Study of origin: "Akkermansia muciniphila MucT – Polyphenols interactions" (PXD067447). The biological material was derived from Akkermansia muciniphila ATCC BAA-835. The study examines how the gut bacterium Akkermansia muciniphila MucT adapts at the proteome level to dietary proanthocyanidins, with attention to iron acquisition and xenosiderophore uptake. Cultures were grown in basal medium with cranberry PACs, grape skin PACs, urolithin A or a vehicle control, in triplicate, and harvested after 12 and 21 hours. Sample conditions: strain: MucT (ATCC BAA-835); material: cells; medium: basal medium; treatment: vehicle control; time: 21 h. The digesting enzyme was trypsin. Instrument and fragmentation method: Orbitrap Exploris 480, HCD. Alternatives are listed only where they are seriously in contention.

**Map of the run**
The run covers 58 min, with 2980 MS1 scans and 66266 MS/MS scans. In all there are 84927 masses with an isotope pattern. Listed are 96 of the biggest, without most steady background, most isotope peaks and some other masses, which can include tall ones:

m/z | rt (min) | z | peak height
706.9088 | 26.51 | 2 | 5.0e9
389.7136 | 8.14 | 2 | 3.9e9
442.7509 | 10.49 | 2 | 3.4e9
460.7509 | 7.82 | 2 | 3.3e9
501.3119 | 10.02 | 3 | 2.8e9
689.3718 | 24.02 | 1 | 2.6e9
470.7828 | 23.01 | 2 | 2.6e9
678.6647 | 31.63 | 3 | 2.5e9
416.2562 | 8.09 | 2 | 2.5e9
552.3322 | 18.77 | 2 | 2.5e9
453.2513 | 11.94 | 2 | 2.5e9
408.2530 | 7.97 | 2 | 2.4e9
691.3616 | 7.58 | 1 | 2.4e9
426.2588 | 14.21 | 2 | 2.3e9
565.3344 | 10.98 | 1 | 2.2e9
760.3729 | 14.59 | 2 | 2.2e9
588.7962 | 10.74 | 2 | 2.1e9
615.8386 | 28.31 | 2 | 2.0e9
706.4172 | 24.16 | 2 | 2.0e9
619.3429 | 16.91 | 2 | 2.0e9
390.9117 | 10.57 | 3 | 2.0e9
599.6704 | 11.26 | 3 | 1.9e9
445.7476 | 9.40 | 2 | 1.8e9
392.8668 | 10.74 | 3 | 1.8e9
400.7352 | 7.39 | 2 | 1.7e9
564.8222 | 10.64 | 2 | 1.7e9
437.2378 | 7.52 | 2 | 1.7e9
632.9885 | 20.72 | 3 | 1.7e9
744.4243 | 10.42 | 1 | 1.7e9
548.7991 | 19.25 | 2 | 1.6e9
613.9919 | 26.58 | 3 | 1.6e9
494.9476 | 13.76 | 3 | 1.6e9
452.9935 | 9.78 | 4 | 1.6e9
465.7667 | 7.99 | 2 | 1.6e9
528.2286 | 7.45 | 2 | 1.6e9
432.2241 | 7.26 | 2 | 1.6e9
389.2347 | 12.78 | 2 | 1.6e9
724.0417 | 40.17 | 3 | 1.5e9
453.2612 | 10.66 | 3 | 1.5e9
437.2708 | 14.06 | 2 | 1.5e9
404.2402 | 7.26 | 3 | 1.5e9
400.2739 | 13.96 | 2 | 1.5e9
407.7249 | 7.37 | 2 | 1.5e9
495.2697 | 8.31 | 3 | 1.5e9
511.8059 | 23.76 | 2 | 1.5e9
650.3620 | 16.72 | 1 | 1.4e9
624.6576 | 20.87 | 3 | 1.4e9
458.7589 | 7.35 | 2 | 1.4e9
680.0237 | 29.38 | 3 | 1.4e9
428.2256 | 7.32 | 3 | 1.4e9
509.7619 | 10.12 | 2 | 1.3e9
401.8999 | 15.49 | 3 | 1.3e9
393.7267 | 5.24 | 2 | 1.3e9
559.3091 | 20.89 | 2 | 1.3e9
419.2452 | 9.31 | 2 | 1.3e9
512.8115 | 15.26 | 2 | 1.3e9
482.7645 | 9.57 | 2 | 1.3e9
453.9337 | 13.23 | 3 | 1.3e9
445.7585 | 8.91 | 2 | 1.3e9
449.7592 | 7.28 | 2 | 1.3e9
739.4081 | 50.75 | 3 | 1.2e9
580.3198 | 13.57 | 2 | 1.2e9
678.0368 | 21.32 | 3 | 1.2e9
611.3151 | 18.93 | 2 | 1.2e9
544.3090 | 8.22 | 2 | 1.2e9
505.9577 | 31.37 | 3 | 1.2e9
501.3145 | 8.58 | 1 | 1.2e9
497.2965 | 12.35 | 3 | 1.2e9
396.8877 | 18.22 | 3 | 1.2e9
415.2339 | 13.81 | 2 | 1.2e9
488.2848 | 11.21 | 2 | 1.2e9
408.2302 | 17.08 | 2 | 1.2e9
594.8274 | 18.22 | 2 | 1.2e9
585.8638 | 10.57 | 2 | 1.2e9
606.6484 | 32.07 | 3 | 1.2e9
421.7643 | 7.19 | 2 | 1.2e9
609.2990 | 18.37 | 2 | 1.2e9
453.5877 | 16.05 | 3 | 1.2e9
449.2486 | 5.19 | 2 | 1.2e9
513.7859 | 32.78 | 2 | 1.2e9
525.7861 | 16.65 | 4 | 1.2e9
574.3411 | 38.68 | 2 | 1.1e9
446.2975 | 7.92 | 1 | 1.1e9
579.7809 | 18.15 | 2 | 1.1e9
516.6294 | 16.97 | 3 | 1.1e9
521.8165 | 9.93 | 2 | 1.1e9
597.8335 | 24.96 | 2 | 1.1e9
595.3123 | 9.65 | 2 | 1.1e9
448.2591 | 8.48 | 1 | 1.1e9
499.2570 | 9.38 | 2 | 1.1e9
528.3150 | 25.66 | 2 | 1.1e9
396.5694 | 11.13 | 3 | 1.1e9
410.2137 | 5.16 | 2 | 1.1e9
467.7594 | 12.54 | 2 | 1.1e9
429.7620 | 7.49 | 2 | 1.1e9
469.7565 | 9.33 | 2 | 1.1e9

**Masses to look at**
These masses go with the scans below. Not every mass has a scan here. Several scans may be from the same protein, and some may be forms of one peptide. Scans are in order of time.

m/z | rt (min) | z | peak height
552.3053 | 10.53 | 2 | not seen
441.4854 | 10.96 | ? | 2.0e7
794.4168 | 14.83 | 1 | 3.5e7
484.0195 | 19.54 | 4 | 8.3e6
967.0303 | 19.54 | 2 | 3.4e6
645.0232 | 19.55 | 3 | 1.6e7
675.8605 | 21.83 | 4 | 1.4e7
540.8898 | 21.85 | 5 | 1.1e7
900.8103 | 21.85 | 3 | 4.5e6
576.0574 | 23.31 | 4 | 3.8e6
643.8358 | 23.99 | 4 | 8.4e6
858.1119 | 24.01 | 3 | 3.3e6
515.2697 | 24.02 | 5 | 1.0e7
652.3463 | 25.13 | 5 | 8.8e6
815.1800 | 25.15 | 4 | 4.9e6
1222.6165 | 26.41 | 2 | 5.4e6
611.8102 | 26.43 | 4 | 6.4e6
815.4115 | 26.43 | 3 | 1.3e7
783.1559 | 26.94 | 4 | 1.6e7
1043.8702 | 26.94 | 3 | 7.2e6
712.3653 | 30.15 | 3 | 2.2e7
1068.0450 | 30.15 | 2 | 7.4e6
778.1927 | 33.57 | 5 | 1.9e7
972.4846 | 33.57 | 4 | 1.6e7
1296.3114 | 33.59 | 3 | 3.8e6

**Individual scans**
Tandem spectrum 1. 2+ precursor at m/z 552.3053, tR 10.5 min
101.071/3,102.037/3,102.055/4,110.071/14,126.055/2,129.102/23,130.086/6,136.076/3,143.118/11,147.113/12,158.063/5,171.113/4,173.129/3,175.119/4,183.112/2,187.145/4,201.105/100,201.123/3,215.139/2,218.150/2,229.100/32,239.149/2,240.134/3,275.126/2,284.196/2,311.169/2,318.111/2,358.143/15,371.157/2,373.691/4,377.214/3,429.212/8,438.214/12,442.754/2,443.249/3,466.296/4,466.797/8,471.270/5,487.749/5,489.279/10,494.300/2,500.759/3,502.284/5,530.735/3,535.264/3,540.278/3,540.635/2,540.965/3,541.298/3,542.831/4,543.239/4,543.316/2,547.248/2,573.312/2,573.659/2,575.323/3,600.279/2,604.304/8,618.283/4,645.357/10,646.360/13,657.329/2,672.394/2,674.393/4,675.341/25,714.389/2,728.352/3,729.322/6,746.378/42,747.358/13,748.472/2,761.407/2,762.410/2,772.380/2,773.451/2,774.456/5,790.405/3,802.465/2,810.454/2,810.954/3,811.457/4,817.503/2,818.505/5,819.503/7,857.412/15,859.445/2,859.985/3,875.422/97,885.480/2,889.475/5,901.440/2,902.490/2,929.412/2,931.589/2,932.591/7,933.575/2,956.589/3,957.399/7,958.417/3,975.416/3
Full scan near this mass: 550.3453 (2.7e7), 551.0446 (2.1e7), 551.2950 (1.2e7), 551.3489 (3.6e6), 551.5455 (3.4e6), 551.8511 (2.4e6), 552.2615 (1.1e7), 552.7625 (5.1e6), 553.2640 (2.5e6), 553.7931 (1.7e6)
Fragment assignments: {"y1": 147.113, "y7": 790.405, "y8": 889.475, "b2": 215.139, "b4": 443.249, "y1-H2O": 129.102, "y1-NH3": 130.086, "a2": 187.145, "immonium E": 102.055}
Sequence: TLVESRVDGK
Conf.: 0.70
Could also be: TLDITLQDGK (prob. 0.20)
Another sequence also explains some of the peaks.
Protein: Glycoside hydrolase family 31 (Amuc_1008, B2UQU9), if the peptide is right

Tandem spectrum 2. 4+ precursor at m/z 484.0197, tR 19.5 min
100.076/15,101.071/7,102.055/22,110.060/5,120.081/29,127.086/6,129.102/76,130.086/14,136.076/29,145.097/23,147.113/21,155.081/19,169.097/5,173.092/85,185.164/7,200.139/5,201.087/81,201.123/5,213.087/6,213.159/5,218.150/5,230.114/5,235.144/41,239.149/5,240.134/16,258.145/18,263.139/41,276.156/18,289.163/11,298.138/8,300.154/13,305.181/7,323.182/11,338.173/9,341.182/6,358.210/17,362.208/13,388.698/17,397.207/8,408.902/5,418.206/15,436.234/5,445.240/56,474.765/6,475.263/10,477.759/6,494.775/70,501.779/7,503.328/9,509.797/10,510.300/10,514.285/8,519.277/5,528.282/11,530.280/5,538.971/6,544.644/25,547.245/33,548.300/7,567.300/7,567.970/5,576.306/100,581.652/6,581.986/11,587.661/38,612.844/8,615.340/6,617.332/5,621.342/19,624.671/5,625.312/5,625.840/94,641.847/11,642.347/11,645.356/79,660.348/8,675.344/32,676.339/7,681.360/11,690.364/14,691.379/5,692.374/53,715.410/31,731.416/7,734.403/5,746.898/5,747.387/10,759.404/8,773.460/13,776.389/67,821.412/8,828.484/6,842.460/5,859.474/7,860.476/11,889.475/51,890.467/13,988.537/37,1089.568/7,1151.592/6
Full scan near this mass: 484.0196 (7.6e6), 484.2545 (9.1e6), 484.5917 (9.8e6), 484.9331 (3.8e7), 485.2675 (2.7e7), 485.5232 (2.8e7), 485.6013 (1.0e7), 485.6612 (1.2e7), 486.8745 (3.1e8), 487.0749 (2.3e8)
Fragment assignments: {"y1": 147.113, "y2": 218.150, "y3": 305.181, "y6": 548.300, "y7": 645.356, "y7++": 323.182, "y8": 773.460, "y10++": 501.779, "y15+++": 544.644, "y16+++": 587.661, "y17+++": 621.342, "b2": 173.092, "y1-H2O": 129.102, "y1-NH3": 130.086, "y2-H2O": 200.139, "y2-NH3": 201.123, "b2-H2O": 155.081, "a2": 145.097, "internal-VSA-H2O": 240.134, "internal-VSA": 258.145, "internal-PSGV": 341.182, "internal-TQK": 358.210, "immonium Q": 101.071, "immonium E": 102.055, "immonium F": 120.081}
Sequence: ATEFRINVTQKPSGVSAK
Conf.: 0.99
Protein: Glycoside hydrolase family 31 (Amuc_1008, B2UQU9)
Likely interfering peptide: AEVYVLTKEEGGR, 3+, precursor 484.26. Ions: b2 201.087, y3 289.163, b3 300.154, y4 418.206, y5 547.245, y6 675.344, y7 776.389, y8 889.475, y9 988.537

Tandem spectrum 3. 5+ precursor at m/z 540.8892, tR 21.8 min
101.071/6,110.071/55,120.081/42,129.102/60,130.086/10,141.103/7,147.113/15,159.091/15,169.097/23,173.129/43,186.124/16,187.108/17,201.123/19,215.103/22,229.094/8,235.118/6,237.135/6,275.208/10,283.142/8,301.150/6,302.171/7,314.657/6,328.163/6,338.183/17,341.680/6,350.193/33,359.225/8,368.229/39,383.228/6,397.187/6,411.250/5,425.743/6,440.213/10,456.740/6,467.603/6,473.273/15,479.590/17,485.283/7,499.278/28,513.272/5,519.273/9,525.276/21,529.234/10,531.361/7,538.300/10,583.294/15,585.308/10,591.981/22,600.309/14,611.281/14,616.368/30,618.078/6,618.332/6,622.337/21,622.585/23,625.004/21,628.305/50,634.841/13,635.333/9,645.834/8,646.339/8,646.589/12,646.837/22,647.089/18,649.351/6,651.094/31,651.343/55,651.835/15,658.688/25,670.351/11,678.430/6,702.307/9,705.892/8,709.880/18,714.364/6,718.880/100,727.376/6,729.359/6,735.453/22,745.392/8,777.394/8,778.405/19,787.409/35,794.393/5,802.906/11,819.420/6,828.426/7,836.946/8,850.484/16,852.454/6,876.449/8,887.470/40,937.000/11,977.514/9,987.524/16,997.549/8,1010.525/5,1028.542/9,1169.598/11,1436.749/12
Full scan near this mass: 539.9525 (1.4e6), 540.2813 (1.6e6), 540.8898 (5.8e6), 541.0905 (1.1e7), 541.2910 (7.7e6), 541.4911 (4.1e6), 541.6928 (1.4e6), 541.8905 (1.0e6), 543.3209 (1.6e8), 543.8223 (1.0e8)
Fragment assignments: {"y1": 147.113, "y2": 275.208, "y4": 531.361, "y5": 678.430, "y6": 735.453, "y6++": 368.229, "y7": 850.484, "y7++": 425.743, "y8": 997.549, "y8++": 499.278, "y10": 1169.598, "y10++": 585.308, "y11++": 634.841, "y12++": 670.351, "y13": 1436.749, "y13++": 718.880, "y13+++": 479.590, "y14++": 787.409, "y14+++": 525.276, "y15++": 836.946, "y16++": 887.470, "y16+++": 591.981, "y17++": 937.000, "y17+++": 625.004, "y18++": 987.524, "y18+++": 658.688, "b2": 215.103, "b6": 628.305, "b6++": 314.657, "b7": 727.376, "b8": 828.426, "b10": 1028.542, "y1-H2O": 129.102, "y1-NH3": 130.086, "y13-H2O++": 709.880, "y14-H2O++": 778.405, "b6-NH3": 611.281, "b10-H2O": 1010.525, "a2": 187.108, "a6": 600.309, "internal-PA-CO": 141.103, "internal-PA": 169.097, "internal-VT-CO": 173.129, "internal-GK": 186.124, "internal-VT": 201.123, "internal-NN": 229.094, "internal-HP": 235.118, "internal-VH": 237.135, "internal-DGK": 301.150, "internal-TVT": 302.171, "internal-NNV": 328.163, "internal-TVH": 338.183, "internal-PAVGD": 440.213, "immonium Q": 101.071, "immonium H": 110.071, "immonium F": 120.081}
Sequence: VDGKNNVTVTVHPAVGDFDGFQKKK
Conf.: 0.99
Protein: Glycoside hydrolase family 31 (Amuc_1008, B2UQU9)

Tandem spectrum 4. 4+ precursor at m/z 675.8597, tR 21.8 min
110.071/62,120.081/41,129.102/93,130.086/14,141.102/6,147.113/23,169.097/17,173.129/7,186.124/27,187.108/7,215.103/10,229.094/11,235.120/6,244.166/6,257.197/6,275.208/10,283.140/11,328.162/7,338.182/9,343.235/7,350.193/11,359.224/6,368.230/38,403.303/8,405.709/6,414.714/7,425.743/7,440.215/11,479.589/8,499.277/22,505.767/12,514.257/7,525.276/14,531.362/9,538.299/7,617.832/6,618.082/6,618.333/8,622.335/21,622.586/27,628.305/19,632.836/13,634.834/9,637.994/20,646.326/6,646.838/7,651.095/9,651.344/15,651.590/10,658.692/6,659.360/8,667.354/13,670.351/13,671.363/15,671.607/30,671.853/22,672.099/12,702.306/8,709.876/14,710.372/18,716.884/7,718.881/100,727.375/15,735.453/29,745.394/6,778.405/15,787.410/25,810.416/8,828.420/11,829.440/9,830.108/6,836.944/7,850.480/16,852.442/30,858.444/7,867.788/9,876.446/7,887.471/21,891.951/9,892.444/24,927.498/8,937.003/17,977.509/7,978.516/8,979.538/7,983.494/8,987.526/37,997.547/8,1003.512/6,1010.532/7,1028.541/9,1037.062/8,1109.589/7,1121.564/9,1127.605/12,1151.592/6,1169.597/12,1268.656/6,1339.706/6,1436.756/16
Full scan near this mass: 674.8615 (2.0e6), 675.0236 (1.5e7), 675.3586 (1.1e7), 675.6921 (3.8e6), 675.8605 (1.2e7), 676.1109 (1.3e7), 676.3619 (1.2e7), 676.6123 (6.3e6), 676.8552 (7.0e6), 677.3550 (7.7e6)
Same neutral mass as scan 3, in a different charge state and at about the same time. Recurring here: scan 3's y13+++, y14++, y14+++, y15++, y16++, y17++, y18++ and y18+++.
Fragment assignments: {"y1": 147.113, "y2": 275.208, "y3": 403.303, "y4": 531.362, "y6": 735.453, "y6++": 368.230, "y7": 850.480, "y7++": 425.743, "y8": 997.547, "y8++": 499.277, "y10": 1169.597, "y11": 1268.656, "y11++": 634.834, "y12": 1339.706, "y12++": 670.351, "y13": 1436.756, "y13++": 718.881, "y13+++": 479.589, "y14++": 787.410, "y14+++": 525.276, "y15++": 836.944, "y16++": 887.471, "y17++": 937.003, "y18++": 987.526, "y18+++": 658.692, "y19++": 1037.062, "y23+++": 829.440, "y23++++": 622.335, "y24+++": 867.788, "y24++++": 651.095, "b2": 215.103, "b5": 514.257, "b6": 628.305, "b7": 727.375, "b8": 828.420, "b8++": 414.714, "b9": 927.498, "b10": 1028.541, "b11": 1127.605, "b12++": 632.836, "b14++": 716.884, "b17++": 852.442, "b19++": 983.494, "y1-H2O": 129.102, "y1-NH3": 130.086, "y2-H2O": 257.197, "y8-H2O": 979.538, "y10-H2O": 1151.592, "y13-H2O++": 709.876, "y13-NH3++": 710.372, "y14-H2O++": 778.405, "y18-H2O++": 978.516, "b8-H2O": 810.416, "b8-H2O++": 405.709, "b10-H2O": 1010.532, "b10-H2O++": 505.767, "b11-H2O": 1109.589, "a2": 187.108, "p-H2O++++": 671.363, "p-NH3++++": 671.607, "internal-PA-CO": 141.102, "internal-PA": 169.097, "internal-GK": 186.124, "internal-NN": 229.094, "internal-HP": 235.120, "internal-NNV": 328.162, "internal-TVH": 338.182, "internal-PAVGD": 440.215, "immonium H": 110.071, "immonium F": 120.081, "y23++++ 13C": 622.586, "y24++++ 13C": 651.344, "y24++++ 13C2": 651.590, "p-NH3++++ 13C": 671.853, "p-NH3++++ 13C2": 672.099}
Sequence: VDGKNNVTVTVHPAVGDFDGFQKKK
Conf.: 0.99
Protein: Glycoside hydrolase family 31 (Amuc_1008, B2UQU9)

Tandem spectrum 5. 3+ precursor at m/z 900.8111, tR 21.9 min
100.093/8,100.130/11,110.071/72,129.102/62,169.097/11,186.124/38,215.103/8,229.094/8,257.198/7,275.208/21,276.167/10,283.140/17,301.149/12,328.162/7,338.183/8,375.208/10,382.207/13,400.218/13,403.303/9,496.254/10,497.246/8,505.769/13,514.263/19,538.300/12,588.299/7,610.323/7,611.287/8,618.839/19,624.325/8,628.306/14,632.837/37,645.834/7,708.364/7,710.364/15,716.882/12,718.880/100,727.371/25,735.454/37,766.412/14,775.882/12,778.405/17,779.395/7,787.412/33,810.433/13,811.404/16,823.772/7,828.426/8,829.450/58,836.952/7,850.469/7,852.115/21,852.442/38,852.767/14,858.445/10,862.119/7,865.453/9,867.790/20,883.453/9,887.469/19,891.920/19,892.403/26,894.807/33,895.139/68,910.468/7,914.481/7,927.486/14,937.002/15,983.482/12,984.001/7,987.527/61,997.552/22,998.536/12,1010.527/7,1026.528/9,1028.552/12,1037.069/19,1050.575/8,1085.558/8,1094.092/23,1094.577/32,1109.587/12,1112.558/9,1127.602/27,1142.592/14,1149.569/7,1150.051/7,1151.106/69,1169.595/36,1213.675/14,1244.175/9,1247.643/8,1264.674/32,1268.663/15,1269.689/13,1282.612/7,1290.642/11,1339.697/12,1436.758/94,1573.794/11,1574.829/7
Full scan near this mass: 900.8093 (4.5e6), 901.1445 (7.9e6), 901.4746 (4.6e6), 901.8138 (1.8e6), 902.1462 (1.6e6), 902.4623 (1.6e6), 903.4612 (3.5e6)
The same neutral mass as scan 4, at another charge and at about the same time. Shared peaks include that scan's y13++, y14++, y15++, y16++, y17++, y18++, y19++ and y24+++.
Fragment assignments: {"y2": 275.208, "y3": 403.303, "y6": 735.454, "y7": 850.469, "y8": 997.552, "y9": 1112.558, "y10": 1169.595, "y11": 1268.663, "y12": 1339.697, "y13": 1436.758, "y13++": 718.880, "y14": 1573.794, "y14++": 787.412, "y15++": 836.952, "y16++": 887.469, "y17++": 937.002, "y18++": 987.527, "y19++": 1037.069, "y20++": 1094.092, "y21++": 1151.106, "y22+++": 810.433, "y24+++": 867.790, "b2": 215.103, "b4": 400.218, "b5": 514.263, "b6": 628.306, "b7": 727.371, "b8": 828.426, "b9": 927.486, "b10": 1028.552, "b11": 1127.602, "b12": 1264.674, "b12++": 632.837, "b14++": 716.882, "b15++": 766.412, "b17++": 852.442, "b19++": 983.482, "b22++": 1149.569, "y1-H2O": 129.102, "y2-H2O": 257.198, "y9-H2O": 1094.577, "y13-NH3++": 710.364, "y14-H2O++": 778.405, "y20-NH3++": 1085.558, "y21-NH3++": 1142.592, "b4-H2O": 382.207, "b5-H2O": 496.254, "b6-NH3": 611.287, "b8-NH3": 811.404, "b9-NH3": 910.468, "b10-H2O": 1010.527, "b10-H2O++": 505.769, "b11-H2O": 1109.587, "b12-NH3": 1247.643, "b12-NH3++": 624.325, "b14-NH3++": 708.364, "p-H2O+++": 894.807, "p-NH3+++": 895.139, "internal-PA": 169.097, "internal-GK": 186.124, "internal-NN": 229.094, "internal-DGK": 301.149, "internal-NNV": 328.162, "internal-TVH": 338.183, "immonium H": 110.071}
Sequence: VDGKNNVTVTVHPAVGDFDGFQKKK
Conf.: 0.99
Protein: Glycoside hydrolase family 31 (Amuc_1008, B2UQU9)

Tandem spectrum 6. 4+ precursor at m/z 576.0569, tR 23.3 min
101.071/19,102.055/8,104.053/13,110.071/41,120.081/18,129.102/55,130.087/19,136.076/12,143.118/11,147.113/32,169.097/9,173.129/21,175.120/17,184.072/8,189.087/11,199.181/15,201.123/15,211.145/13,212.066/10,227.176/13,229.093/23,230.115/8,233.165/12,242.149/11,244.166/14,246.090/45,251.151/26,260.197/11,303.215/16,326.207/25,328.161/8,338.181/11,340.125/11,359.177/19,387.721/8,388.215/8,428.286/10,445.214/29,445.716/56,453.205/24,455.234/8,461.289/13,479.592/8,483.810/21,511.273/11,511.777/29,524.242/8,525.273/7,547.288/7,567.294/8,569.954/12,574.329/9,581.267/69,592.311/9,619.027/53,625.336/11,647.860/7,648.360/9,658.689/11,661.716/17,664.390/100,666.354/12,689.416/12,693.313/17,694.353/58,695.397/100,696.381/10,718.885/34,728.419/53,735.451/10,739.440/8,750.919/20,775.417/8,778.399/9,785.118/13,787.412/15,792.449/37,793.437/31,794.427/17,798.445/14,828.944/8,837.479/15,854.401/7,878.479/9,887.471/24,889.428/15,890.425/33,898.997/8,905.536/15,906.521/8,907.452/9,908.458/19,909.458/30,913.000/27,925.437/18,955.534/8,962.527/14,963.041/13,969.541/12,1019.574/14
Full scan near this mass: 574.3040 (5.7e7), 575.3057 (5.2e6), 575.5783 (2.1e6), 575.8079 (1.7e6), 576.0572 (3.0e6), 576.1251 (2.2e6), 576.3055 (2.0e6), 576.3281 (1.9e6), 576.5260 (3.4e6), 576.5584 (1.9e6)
Against scan 3, this peptide measures about 399.21 Da lighter. Recurring here: scan 3's y1, y6, y13++, y13+++, y14++, y14+++, y16++ and y18+++. Shifted by that mass: scan 3's b6 to 229.093 (b2 here), b7 to 328.161 (b3 here).
Fragment assignments: {"y1": 147.113, "y6": 735.451, "y13++": 718.885, "y13+++": 479.592, "y14++": 787.412, "y14+++": 525.273, "y16++": 887.471, "y18+++": 658.689, "b2": 229.093, "b3": 328.161, "y1-H2O": 129.102, "y1-NH3": 130.087, "y14-H2O++": 778.399, "b2-NH3": 212.066, "immonium Q": 101.071, "immonium H": 110.071, "immonium F": 120.081}
Sequence: NNVTVTVHPAVGDFDGFQKKK
Conf.: 0.90
Protein: Glycoside hydrolase family 31 (Amuc_1008, B2UQU9)
Likely interfering peptide: HSDLAGLVTQPDRPVGRHQVLTAPAIK, 5+, precursor 576.12. Ions: y2 260.197, b3 340.125, y4 428.286, b6 581.267, b7 694.353

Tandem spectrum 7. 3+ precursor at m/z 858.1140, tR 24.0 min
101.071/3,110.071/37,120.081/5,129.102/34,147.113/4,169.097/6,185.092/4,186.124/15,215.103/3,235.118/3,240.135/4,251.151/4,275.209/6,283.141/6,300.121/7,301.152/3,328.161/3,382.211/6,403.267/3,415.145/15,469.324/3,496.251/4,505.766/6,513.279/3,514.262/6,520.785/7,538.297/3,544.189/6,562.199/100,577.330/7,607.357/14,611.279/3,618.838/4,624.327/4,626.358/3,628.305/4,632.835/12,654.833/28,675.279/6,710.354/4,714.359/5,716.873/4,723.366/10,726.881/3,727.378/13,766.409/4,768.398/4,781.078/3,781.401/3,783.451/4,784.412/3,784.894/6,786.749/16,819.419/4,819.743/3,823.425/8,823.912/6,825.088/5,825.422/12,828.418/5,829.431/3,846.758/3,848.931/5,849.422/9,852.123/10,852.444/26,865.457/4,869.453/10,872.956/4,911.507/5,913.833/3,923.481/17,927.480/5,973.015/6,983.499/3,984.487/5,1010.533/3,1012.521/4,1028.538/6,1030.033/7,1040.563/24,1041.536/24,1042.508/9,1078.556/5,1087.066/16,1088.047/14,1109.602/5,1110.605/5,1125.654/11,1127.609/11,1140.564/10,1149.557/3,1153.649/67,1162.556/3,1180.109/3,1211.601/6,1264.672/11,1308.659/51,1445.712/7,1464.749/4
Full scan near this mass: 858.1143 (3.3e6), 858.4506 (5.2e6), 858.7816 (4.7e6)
Compared with scan 3, the neutral mass is about 128.09 Da lighter. The peaks in common include that scan's b2, b6, b7, b8, b10, y1 and y2. Moved by the same mass, divided by the ion's charge: that scan's y4 to 403.267 (y3 here), y6 to 607.357 (y5 here), y8 to 869.453 (y7 here), y13 to 1308.659 (y12 here), y13++ to 654.833 (y12++ here).
Fragment assignments: {"y1": 147.113, "y2": 275.209, "y3": 403.267, "y5": 607.357, "y7": 869.453, "y8": 984.487, "y10": 1140.564, "y11": 1211.601, "y12": 1308.659, "y12++": 654.833, "y13": 1445.712, "y13++": 723.366, "y15++": 823.425, "y16++": 872.956, "y17++": 923.481, "y18++": 973.015, "y19++": 1030.033, "y20++": 1087.066, "y22+++": 786.749, "y23+++": 825.088, "b2": 215.103, "b5": 514.262, "b6": 628.305, "b7": 727.378, "b8": 828.418, "b9": 927.480, "b10": 1028.538, "b11": 1127.609, "b12": 1264.672, "b12++": 632.835, "b14++": 716.873, "b15++": 766.409, "b17++": 852.444, "b19++": 983.499, "b22++": 1149.557, "y1-H2O": 129.102, "y13-H2O++": 714.359, "y20-NH3++": 1078.556, "b4-H2O": 382.211, "b5-H2O": 496.251, "b6-NH3": 611.279, "b7-NH3": 710.354, "b10-H2O": 1010.533, "b10-H2O++": 505.766, "b11-H2O": 1109.602, "b12-NH3++": 624.327, "p-H2O+++": 852.123, "internal-PA": 169.097, "internal-GK": 186.124, "internal-HP": 235.118, "internal-DGK": 301.152, "internal-NNV": 328.161, "immonium Q": 101.071, "immonium H": 110.071, "immonium F": 120.081, "y23+++ 13C": 825.422, "b11-H2O 13C": 1110.605}
Sequence: VDGKNNVTVTVHPAVGDFDGFQKK
Conf.: 0.99
Protein: Glycoside hydrolase family 31 (Amuc_1008, B2UQU9)

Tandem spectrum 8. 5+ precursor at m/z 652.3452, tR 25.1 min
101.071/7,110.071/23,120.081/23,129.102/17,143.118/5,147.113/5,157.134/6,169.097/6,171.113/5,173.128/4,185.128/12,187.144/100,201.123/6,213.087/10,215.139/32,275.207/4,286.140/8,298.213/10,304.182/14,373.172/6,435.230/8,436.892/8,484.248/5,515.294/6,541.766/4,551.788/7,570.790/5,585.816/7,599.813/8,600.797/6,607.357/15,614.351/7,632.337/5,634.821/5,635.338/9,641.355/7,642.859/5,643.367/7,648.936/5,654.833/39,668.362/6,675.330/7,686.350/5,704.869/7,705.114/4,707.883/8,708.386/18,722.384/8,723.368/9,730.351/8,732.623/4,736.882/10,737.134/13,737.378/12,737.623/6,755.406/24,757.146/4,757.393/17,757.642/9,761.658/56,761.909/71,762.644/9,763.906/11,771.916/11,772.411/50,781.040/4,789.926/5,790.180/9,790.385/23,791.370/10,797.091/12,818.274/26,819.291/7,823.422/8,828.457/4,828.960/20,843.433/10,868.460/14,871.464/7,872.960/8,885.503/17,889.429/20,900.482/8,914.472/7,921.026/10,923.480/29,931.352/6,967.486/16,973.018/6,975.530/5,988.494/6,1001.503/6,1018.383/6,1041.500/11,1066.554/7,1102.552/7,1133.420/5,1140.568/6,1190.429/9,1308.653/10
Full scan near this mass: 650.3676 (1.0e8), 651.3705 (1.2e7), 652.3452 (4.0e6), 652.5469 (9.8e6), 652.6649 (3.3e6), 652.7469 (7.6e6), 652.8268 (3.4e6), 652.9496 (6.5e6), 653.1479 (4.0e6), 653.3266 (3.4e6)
Relative to scan 7, the neutral mass is about 685.37 Da heavier. Recurring here: that scan's y10, y12, y12++, y13++, y15++, y16++, y17++ and y18++. Moved by the same mass, divided by the ion's charge: scan 7's b2 to 900.482 (b8 here), b12++ to 975.530 (b18++ here).
Fragment assignments: {"y1": 147.113, "y2": 275.207, "y5": 607.357, "y5++": 304.182, "y6": 722.384, "y7++": 435.230, "y9": 1041.500, "y10": 1140.568, "y10++": 570.790, "y12": 1308.653, "y12++": 654.833, "y12+++": 436.892, "y13++": 723.368, "y15++": 823.422, "y16++": 872.960, "y17++": 923.480, "y18++": 973.018, "b2": 215.139, "b8": 900.482, "b14++": 757.393, "b18++": 975.530, "b23+++": 797.091, "y1-H2O": 129.102, "y17-H2O++": 914.472, "a2": 187.144, "p-NH3^5": 648.936, "immonium Q": 101.071, "immonium H": 110.071, "immonium F": 120.081}
Sequence: TLVESRVDGKNNVTVTVHPAVGDFDGFQKK
Conf.: 0.99
Protein: Glycoside hydrolase family 31 (Amuc_1008, B2UQU9)
Likely interfering peptide: TTTSALCAHLMR, 2+, precursor 652.83. Ions: y6 730.351, y7 843.433, y9 1001.503, y10 1102.552

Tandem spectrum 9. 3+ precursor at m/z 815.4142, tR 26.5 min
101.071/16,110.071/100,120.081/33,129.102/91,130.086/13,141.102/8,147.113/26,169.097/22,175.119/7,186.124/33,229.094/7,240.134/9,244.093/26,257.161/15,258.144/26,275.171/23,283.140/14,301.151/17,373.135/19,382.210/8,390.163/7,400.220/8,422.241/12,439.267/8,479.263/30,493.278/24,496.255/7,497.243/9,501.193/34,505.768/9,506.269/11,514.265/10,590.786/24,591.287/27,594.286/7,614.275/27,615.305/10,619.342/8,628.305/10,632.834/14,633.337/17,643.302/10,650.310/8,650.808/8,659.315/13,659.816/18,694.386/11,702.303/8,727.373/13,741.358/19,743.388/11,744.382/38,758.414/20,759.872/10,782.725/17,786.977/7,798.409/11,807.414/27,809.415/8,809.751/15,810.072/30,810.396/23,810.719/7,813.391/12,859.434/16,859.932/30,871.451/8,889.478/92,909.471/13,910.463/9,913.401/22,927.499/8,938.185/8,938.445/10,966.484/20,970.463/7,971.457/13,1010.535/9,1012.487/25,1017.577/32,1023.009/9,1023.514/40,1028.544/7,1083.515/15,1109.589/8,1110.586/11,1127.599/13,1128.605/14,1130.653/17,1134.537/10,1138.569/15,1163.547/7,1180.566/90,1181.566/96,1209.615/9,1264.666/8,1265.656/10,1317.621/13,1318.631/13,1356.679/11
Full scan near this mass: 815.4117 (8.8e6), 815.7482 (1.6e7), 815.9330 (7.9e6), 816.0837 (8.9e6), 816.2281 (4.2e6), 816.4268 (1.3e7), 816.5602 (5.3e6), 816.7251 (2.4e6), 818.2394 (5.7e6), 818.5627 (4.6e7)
Compared with scan 7, the neutral mass is about 128.10 Da lighter. Shared peaks include scan 7's b6, b7, b9, b10, b11, b12, b12++ and y1. Shifted by that mass: scan 7's y3 to 275.171 (y2 here), y5 to 479.263 (y4 here), y7 to 741.358 (y6 here), y10 to 1012.487 (y9 here), y11 to 1083.515 (y10 here).
Fragment assignments: {"y1": 147.113, "y2": 275.171, "y3": 422.241, "y4": 479.263, "y4++": 240.134, "y5": 594.286, "y6": 741.358, "y8": 913.401, "y9": 1012.487, "y10": 1083.515, "y11": 1180.566, "y11++": 590.786, "y12": 1317.621, "y12++": 659.315, "y16++": 859.434, "y19++": 1023.009, "b4": 400.220, "b5": 514.265, "b6": 628.305, "b7": 727.373, "b9": 927.499, "b10": 1028.544, "b11": 1127.599, "b12": 1264.666, "b12++": 632.834, "y1-H2O": 129.102, "y1-NH3": 130.086, "y2-H2O": 257.161, "y2-NH3": 258.144, "y11-NH3": 1163.547, "y12-H2O++": 650.310, "y12-NH3++": 650.808, "b4-H2O": 382.210, "b5-H2O": 496.255, "b5-NH3": 497.243, "b9-H2O": 909.471, "b9-NH3": 910.463, "b10-H2O": 1010.535, "b10-H2O++": 505.768, "b11-H2O": 1109.589, "b11-NH3": 1110.586, "p-H2O+++": 809.415, "internal-PA-CO": 141.102, "internal-PA": 169.097, "internal-GK": 186.124, "internal-NN": 229.094, "internal-DGK": 301.151, "immonium Q": 101.071, "immonium H": 110.071, "immonium F": 120.081, "b10-H2O++ 13C": 506.269, "y11++ 13C": 591.287, "b12++ 13C": 633.337, "y12++ 13C": 659.816, "p-H2O+++ 13C": 809.751, "y16++ 13C": 859.932, "b11 13C": 1128.605, "y11 13C": 1181.566, "y12 13C": 1318.631}
Sequence: VDGKNNVTVTVHPAVGDFDGFQK
Conf.: 0.99
Protein: Glycoside hydrolase family 31 (Amuc_1008, B2UQU9)
Likely interfering peptide: DQEQLKPALDAFQK, 2+, precursor 815.93. Ions: b2 244.093, b3 373.135, y4 493.278, b4 501.193, b5 614.275, y8 889.478, y9 1017.577, y10 1130.653, b10 1138.569, b11 1209.615, b12 1356.679

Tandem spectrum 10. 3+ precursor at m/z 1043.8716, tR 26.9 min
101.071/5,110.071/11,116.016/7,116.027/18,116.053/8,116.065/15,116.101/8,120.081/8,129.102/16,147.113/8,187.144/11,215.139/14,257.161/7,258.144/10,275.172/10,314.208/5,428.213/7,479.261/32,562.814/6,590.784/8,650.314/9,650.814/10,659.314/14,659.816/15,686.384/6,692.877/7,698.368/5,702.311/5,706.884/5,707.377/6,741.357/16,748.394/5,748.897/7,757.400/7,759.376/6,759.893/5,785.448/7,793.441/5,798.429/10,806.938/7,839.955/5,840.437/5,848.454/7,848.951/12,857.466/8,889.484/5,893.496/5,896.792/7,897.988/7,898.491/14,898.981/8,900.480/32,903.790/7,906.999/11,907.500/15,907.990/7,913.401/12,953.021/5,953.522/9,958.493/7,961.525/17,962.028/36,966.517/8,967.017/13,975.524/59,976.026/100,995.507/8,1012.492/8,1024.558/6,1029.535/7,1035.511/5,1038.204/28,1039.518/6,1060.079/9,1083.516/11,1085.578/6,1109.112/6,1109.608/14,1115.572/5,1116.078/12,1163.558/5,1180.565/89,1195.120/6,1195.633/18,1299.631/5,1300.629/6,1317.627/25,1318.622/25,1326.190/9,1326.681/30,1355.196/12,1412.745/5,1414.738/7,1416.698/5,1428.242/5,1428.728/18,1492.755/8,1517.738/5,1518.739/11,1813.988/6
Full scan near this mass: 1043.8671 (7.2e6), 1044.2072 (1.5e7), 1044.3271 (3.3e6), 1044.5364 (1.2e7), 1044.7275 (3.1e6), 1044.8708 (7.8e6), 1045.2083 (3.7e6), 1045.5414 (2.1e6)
Against scan 8, this peptide measures about 128.10 Da lighter. Recurring here: that scan's b2, b8, b14++, b18++ and y1. Moved by the same mass, divided by the ion's charge: scan 8's y5 to 479.261 (y4 here), y9 to 913.401 (y8 here), y10 to 1012.492 (y9 here), y12 to 1180.565 (y11 here), y12++ to 590.784 (y11++ here).
Fragment assignments: {"y1": 147.113, "y2": 275.172, "y4": 479.261, "y6": 741.357, "y8": 913.401, "y9": 1012.492, "y10": 1083.516, "y11": 1180.565, "y11++": 590.784, "y12": 1317.627, "y12++": 659.314, "y13": 1416.698, "y14": 1517.738, "y14++": 759.376, "y21++": 1115.572, "b2": 215.139, "b3": 314.208, "b6": 686.384, "b7": 785.448, "b8": 900.480, "b10": 1085.578, "b13": 1412.745, "b13++": 706.884, "b14++": 757.400, "b15++": 806.938, "b16++": 857.466, "b17++": 906.999, "b18++": 975.524, "b21++": 1109.112, "b23++": 1195.120, "b25++": 1326.190, "b27++": 1428.242, "y1-H2O": 129.102, "y2-H2O": 257.161, "y2-NH3": 258.144, "y11-NH3": 1163.558, "y12-H2O": 1299.631, "y12-H2O++": 650.314, "y12-NH3++": 650.814, "b13-NH3++": 698.368, "b14-H2O++": 748.394, "b14-NH3++": 748.897, "b15-NH3++": 798.429, "b16-H2O++": 848.454, "b16-NH3++": 848.951, "b17-H2O++": 897.988, "b17-NH3++": 898.491, "b18-H2O++": 966.517, "b18-NH3++": 967.017, "a2": 187.144, "p-NH3+++": 1038.204, "immonium Q": 101.071, "immonium H": 110.071, "immonium F": 120.081, "y12++ 13C": 659.816, "b17++ 13C": 907.500, "b18++ 13C": 976.026, "b21++ 13C": 1109.608, "y21++ 13C": 1116.078, "y12-H2O 13C": 1300.629, "y12 13C": 1318.622}
Sequence: TLVESRVDGKNNVTVTVHPAVGDFDGFQK
Conf.: 0.99
Protein: Glycoside hydrolase family 31 (Amuc_1008, B2UQU9)

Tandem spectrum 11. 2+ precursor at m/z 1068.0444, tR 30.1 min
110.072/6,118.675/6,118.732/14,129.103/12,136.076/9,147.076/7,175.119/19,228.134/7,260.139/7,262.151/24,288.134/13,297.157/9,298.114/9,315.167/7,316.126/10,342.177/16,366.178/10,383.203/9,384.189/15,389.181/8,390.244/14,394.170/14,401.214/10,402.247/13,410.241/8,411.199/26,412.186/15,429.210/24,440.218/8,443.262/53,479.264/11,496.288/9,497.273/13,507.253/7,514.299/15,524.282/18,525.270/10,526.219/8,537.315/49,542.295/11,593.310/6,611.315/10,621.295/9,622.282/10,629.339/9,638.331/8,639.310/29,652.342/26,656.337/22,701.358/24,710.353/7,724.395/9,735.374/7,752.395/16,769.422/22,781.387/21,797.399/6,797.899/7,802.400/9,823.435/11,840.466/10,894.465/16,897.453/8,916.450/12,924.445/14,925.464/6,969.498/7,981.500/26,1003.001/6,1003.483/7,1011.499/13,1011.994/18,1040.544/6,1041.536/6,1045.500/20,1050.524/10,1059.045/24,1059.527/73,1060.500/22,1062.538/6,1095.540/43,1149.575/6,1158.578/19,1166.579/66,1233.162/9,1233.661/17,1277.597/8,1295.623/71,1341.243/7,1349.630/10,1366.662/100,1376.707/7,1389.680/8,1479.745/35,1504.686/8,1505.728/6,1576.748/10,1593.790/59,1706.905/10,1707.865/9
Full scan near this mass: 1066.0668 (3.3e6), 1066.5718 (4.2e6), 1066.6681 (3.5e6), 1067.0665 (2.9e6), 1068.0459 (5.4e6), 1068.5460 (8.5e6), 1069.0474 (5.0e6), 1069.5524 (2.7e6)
Fragment assignments: {"y1": 175.119, "y2": 262.151, "y3": 390.244, "y4": 537.315, "y5": 652.342, "y6": 781.387, "y7": 894.465, "y8": 981.500, "y9": 1095.540, "y10": 1166.579, "y11": 1295.623, "y12": 1366.662, "y13": 1479.745, "y14": 1593.790, "y14++": 797.399, "y16++": 897.453, "y19++": 1011.499, "b3": 228.134, "b4": 342.177, "b5": 429.210, "b6": 542.295, "b7": 656.337, "b8": 769.422, "b9": 840.466, "b10": 969.498, "b11": 1040.544, "y12-NH3": 1349.630, "y14-NH3": 1576.748, "b5-H2O": 411.199, "b5-NH3": 412.186, "b6-H2O": 524.282, "b6-NH3": 525.270, "b7-H2O": 638.331, "b7-NH3": 639.310, "b8-NH3": 752.395, "b9-NH3": 823.435, "a5": 401.214, "a6": 514.299, "p-H2O++": 1059.045, "p-NH3++": 1059.527, "internal-NSI-H2O": 297.157, "internal-NSI": 315.167, "internal-GGNS": 316.126, "y14++ 13C": 797.899, "y19++ 13C": 1011.994}
Sequence: IGGNSINLAEANSLEDFKSR
Conf.: 0.99
Protein: Glycoside hydrolase family 31 (Amuc_1008, B2UQU9)

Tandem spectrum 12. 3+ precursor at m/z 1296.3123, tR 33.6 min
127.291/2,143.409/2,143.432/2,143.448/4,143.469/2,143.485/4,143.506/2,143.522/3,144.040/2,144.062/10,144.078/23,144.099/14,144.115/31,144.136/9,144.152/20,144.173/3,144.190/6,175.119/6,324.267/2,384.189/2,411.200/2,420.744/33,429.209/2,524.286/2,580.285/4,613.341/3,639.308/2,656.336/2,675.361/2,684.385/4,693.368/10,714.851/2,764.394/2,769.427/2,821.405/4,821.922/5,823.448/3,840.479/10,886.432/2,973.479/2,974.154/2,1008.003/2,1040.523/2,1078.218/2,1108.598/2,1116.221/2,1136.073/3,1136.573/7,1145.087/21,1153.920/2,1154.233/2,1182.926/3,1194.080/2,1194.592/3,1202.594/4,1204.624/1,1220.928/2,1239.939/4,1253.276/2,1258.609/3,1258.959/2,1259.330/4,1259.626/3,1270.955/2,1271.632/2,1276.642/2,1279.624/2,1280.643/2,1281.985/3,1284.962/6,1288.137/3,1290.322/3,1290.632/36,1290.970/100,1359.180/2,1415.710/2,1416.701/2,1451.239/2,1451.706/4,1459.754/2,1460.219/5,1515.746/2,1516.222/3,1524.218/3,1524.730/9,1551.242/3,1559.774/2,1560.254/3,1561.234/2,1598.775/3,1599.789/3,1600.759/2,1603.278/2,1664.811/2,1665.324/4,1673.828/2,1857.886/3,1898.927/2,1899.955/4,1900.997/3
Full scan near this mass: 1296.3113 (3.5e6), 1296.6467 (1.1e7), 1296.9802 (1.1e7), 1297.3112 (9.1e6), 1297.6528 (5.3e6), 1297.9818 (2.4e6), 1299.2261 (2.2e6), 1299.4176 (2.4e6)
Against scan 11, this peptide measures about 1751.84 Da heavier. Recurring here: that scan's b5, b7, b8, b11 and y1.
Fragment assignments: {"y1": 175.119, "y5": 613.341, "y6": 684.385, "y7": 840.479, "y7++": 420.744, "y11++": 714.851, "y12++": 764.394, "y13++": 821.405, "y18++": 1145.087, "y19++": 1202.594, "y26++": 1559.774, "b5": 429.209, "b7": 656.336, "b8": 769.427, "b11": 1040.523, "b16": 1598.775, "b27++": 1524.218, "y7-NH3": 823.448, "y18-H2O++": 1136.073, "y19-NH3++": 1194.080, "y20-NH3++": 1258.609, "y25-NH3++": 1515.746, "y26-NH3++": 1551.242, "y28-NH3++": 1664.811, "b5-H2O": 411.200, "b6-H2O": 524.286, "b7-NH3": 639.308, "b12-H2O": 1136.573, "p-H2O+++": 1290.322, "p-NH3+++": 1290.632, "y19-NH3++ 13C": 1194.592, "p-NH3+++ 13C": 1290.970, "b16 13C": 1599.789, "y28-NH3++ 13C": 1665.324}
Sequence: IGGNSINLAEANSLEDFKSRENVYFYDRAPNLNR
Conf.: 0.90
Protein: Glycoside hydrolase family 31 (Amuc_1008, B2UQU9)

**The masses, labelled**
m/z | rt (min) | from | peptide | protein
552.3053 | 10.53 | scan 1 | TLVESRVDGK (uncertain) | Glycoside hydrolase family 31 (B2UQU9), if the peptide is right
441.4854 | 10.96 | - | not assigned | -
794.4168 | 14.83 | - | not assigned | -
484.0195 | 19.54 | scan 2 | ATEFRINVTQKPSGVSAK | Glycoside hydrolase family 31 (B2UQU9)
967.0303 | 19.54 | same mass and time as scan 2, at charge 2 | ATEFRINVTQKPSGVSAK | Glycoside hydrolase family 31 (B2UQU9)
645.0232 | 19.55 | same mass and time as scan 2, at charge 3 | ATEFRINVTQKPSGVSAK | Glycoside hydrolase family 31 (B2UQU9)
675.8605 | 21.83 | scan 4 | VDGKNNVTVTVHPAVGDFDGFQKKK | Glycoside hydrolase family 31 (B2UQU9)
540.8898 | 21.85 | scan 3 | VDGKNNVTVTVHPAVGDFDGFQKKK | Glycoside hydrolase family 31 (B2UQU9)
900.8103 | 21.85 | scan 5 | VDGKNNVTVTVHPAVGDFDGFQKKK | Glycoside hydrolase family 31 (B2UQU9)
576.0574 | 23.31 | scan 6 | NNVTVTVHPAVGDFDGFQKKK | Glycoside hydrolase family 31 (B2UQU9)
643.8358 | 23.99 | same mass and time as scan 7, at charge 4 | VDGKNNVTVTVHPAVGDFDGFQKK | Glycoside hydrolase family 31 (B2UQU9)
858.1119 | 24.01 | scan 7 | VDGKNNVTVTVHPAVGDFDGFQKK | Glycoside hydrolase family 31 (B2UQU9)
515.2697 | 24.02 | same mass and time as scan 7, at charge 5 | VDGKNNVTVTVHPAVGDFDGFQKK | Glycoside hydrolase family 31 (B2UQU9)
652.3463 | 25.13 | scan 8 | TLVESRVDGKNNVTVTVHPAVGDFDGFQKK | Glycoside hydrolase family 31 (B2UQU9)
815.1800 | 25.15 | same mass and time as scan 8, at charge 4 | TLVESRVDGKNNVTVTVHPAVGDFDGFQKK | Glycoside hydrolase family 31 (B2UQU9)
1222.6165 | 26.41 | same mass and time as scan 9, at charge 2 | VDGKNNVTVTVHPAVGDFDGFQK | Glycoside hydrolase family 31 (B2UQU9)
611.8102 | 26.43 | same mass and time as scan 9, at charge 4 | VDGKNNVTVTVHPAVGDFDGFQK | Glycoside hydrolase family 31 (B2UQU9)
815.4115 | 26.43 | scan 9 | VDGKNNVTVTVHPAVGDFDGFQK | Glycoside hydrolase family 31 (B2UQU9)
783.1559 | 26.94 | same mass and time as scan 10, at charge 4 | TLVESRVDGKNNVTVTVHPAVGDFDGFQK | Glycoside hydrolase family 31 (B2UQU9)
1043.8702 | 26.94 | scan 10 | TLVESRVDGKNNVTVTVHPAVGDFDGFQK | Glycoside hydrolase family 31 (B2UQU9)
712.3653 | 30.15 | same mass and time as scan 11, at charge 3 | IGGNSINLAEANSLEDFKSR | Glycoside hydrolase family 31 (B2UQU9)
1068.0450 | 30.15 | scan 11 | IGGNSINLAEANSLEDFKSR | Glycoside hydrolase family 31 (B2UQU9)
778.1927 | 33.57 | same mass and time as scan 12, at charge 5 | IGGNSINLAEANSLEDFKSRENVYFYDRAPNLNR | Glycoside hydrolase family 31 (B2UQU9)
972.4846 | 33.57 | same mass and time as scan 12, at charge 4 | IGGNSINLAEANSLEDFKSRENVYFYDRAPNLNR | Glycoside hydrolase family 31 (B2UQU9)
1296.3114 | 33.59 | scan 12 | IGGNSINLAEANSLEDFKSRENVYFYDRAPNLNR | Glycoside hydrolase family 31 (B2UQU9)

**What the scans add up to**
- Scans 2, 3, 4, 5, 6, 7, 8, 9, 10, 11 and 12: 9 peptides of Glycoside hydrolase family 31 (Amuc_1008, B2UQU9). These scans cover residues 723-805 of its 1311 residues. Scan 1 may belong here too.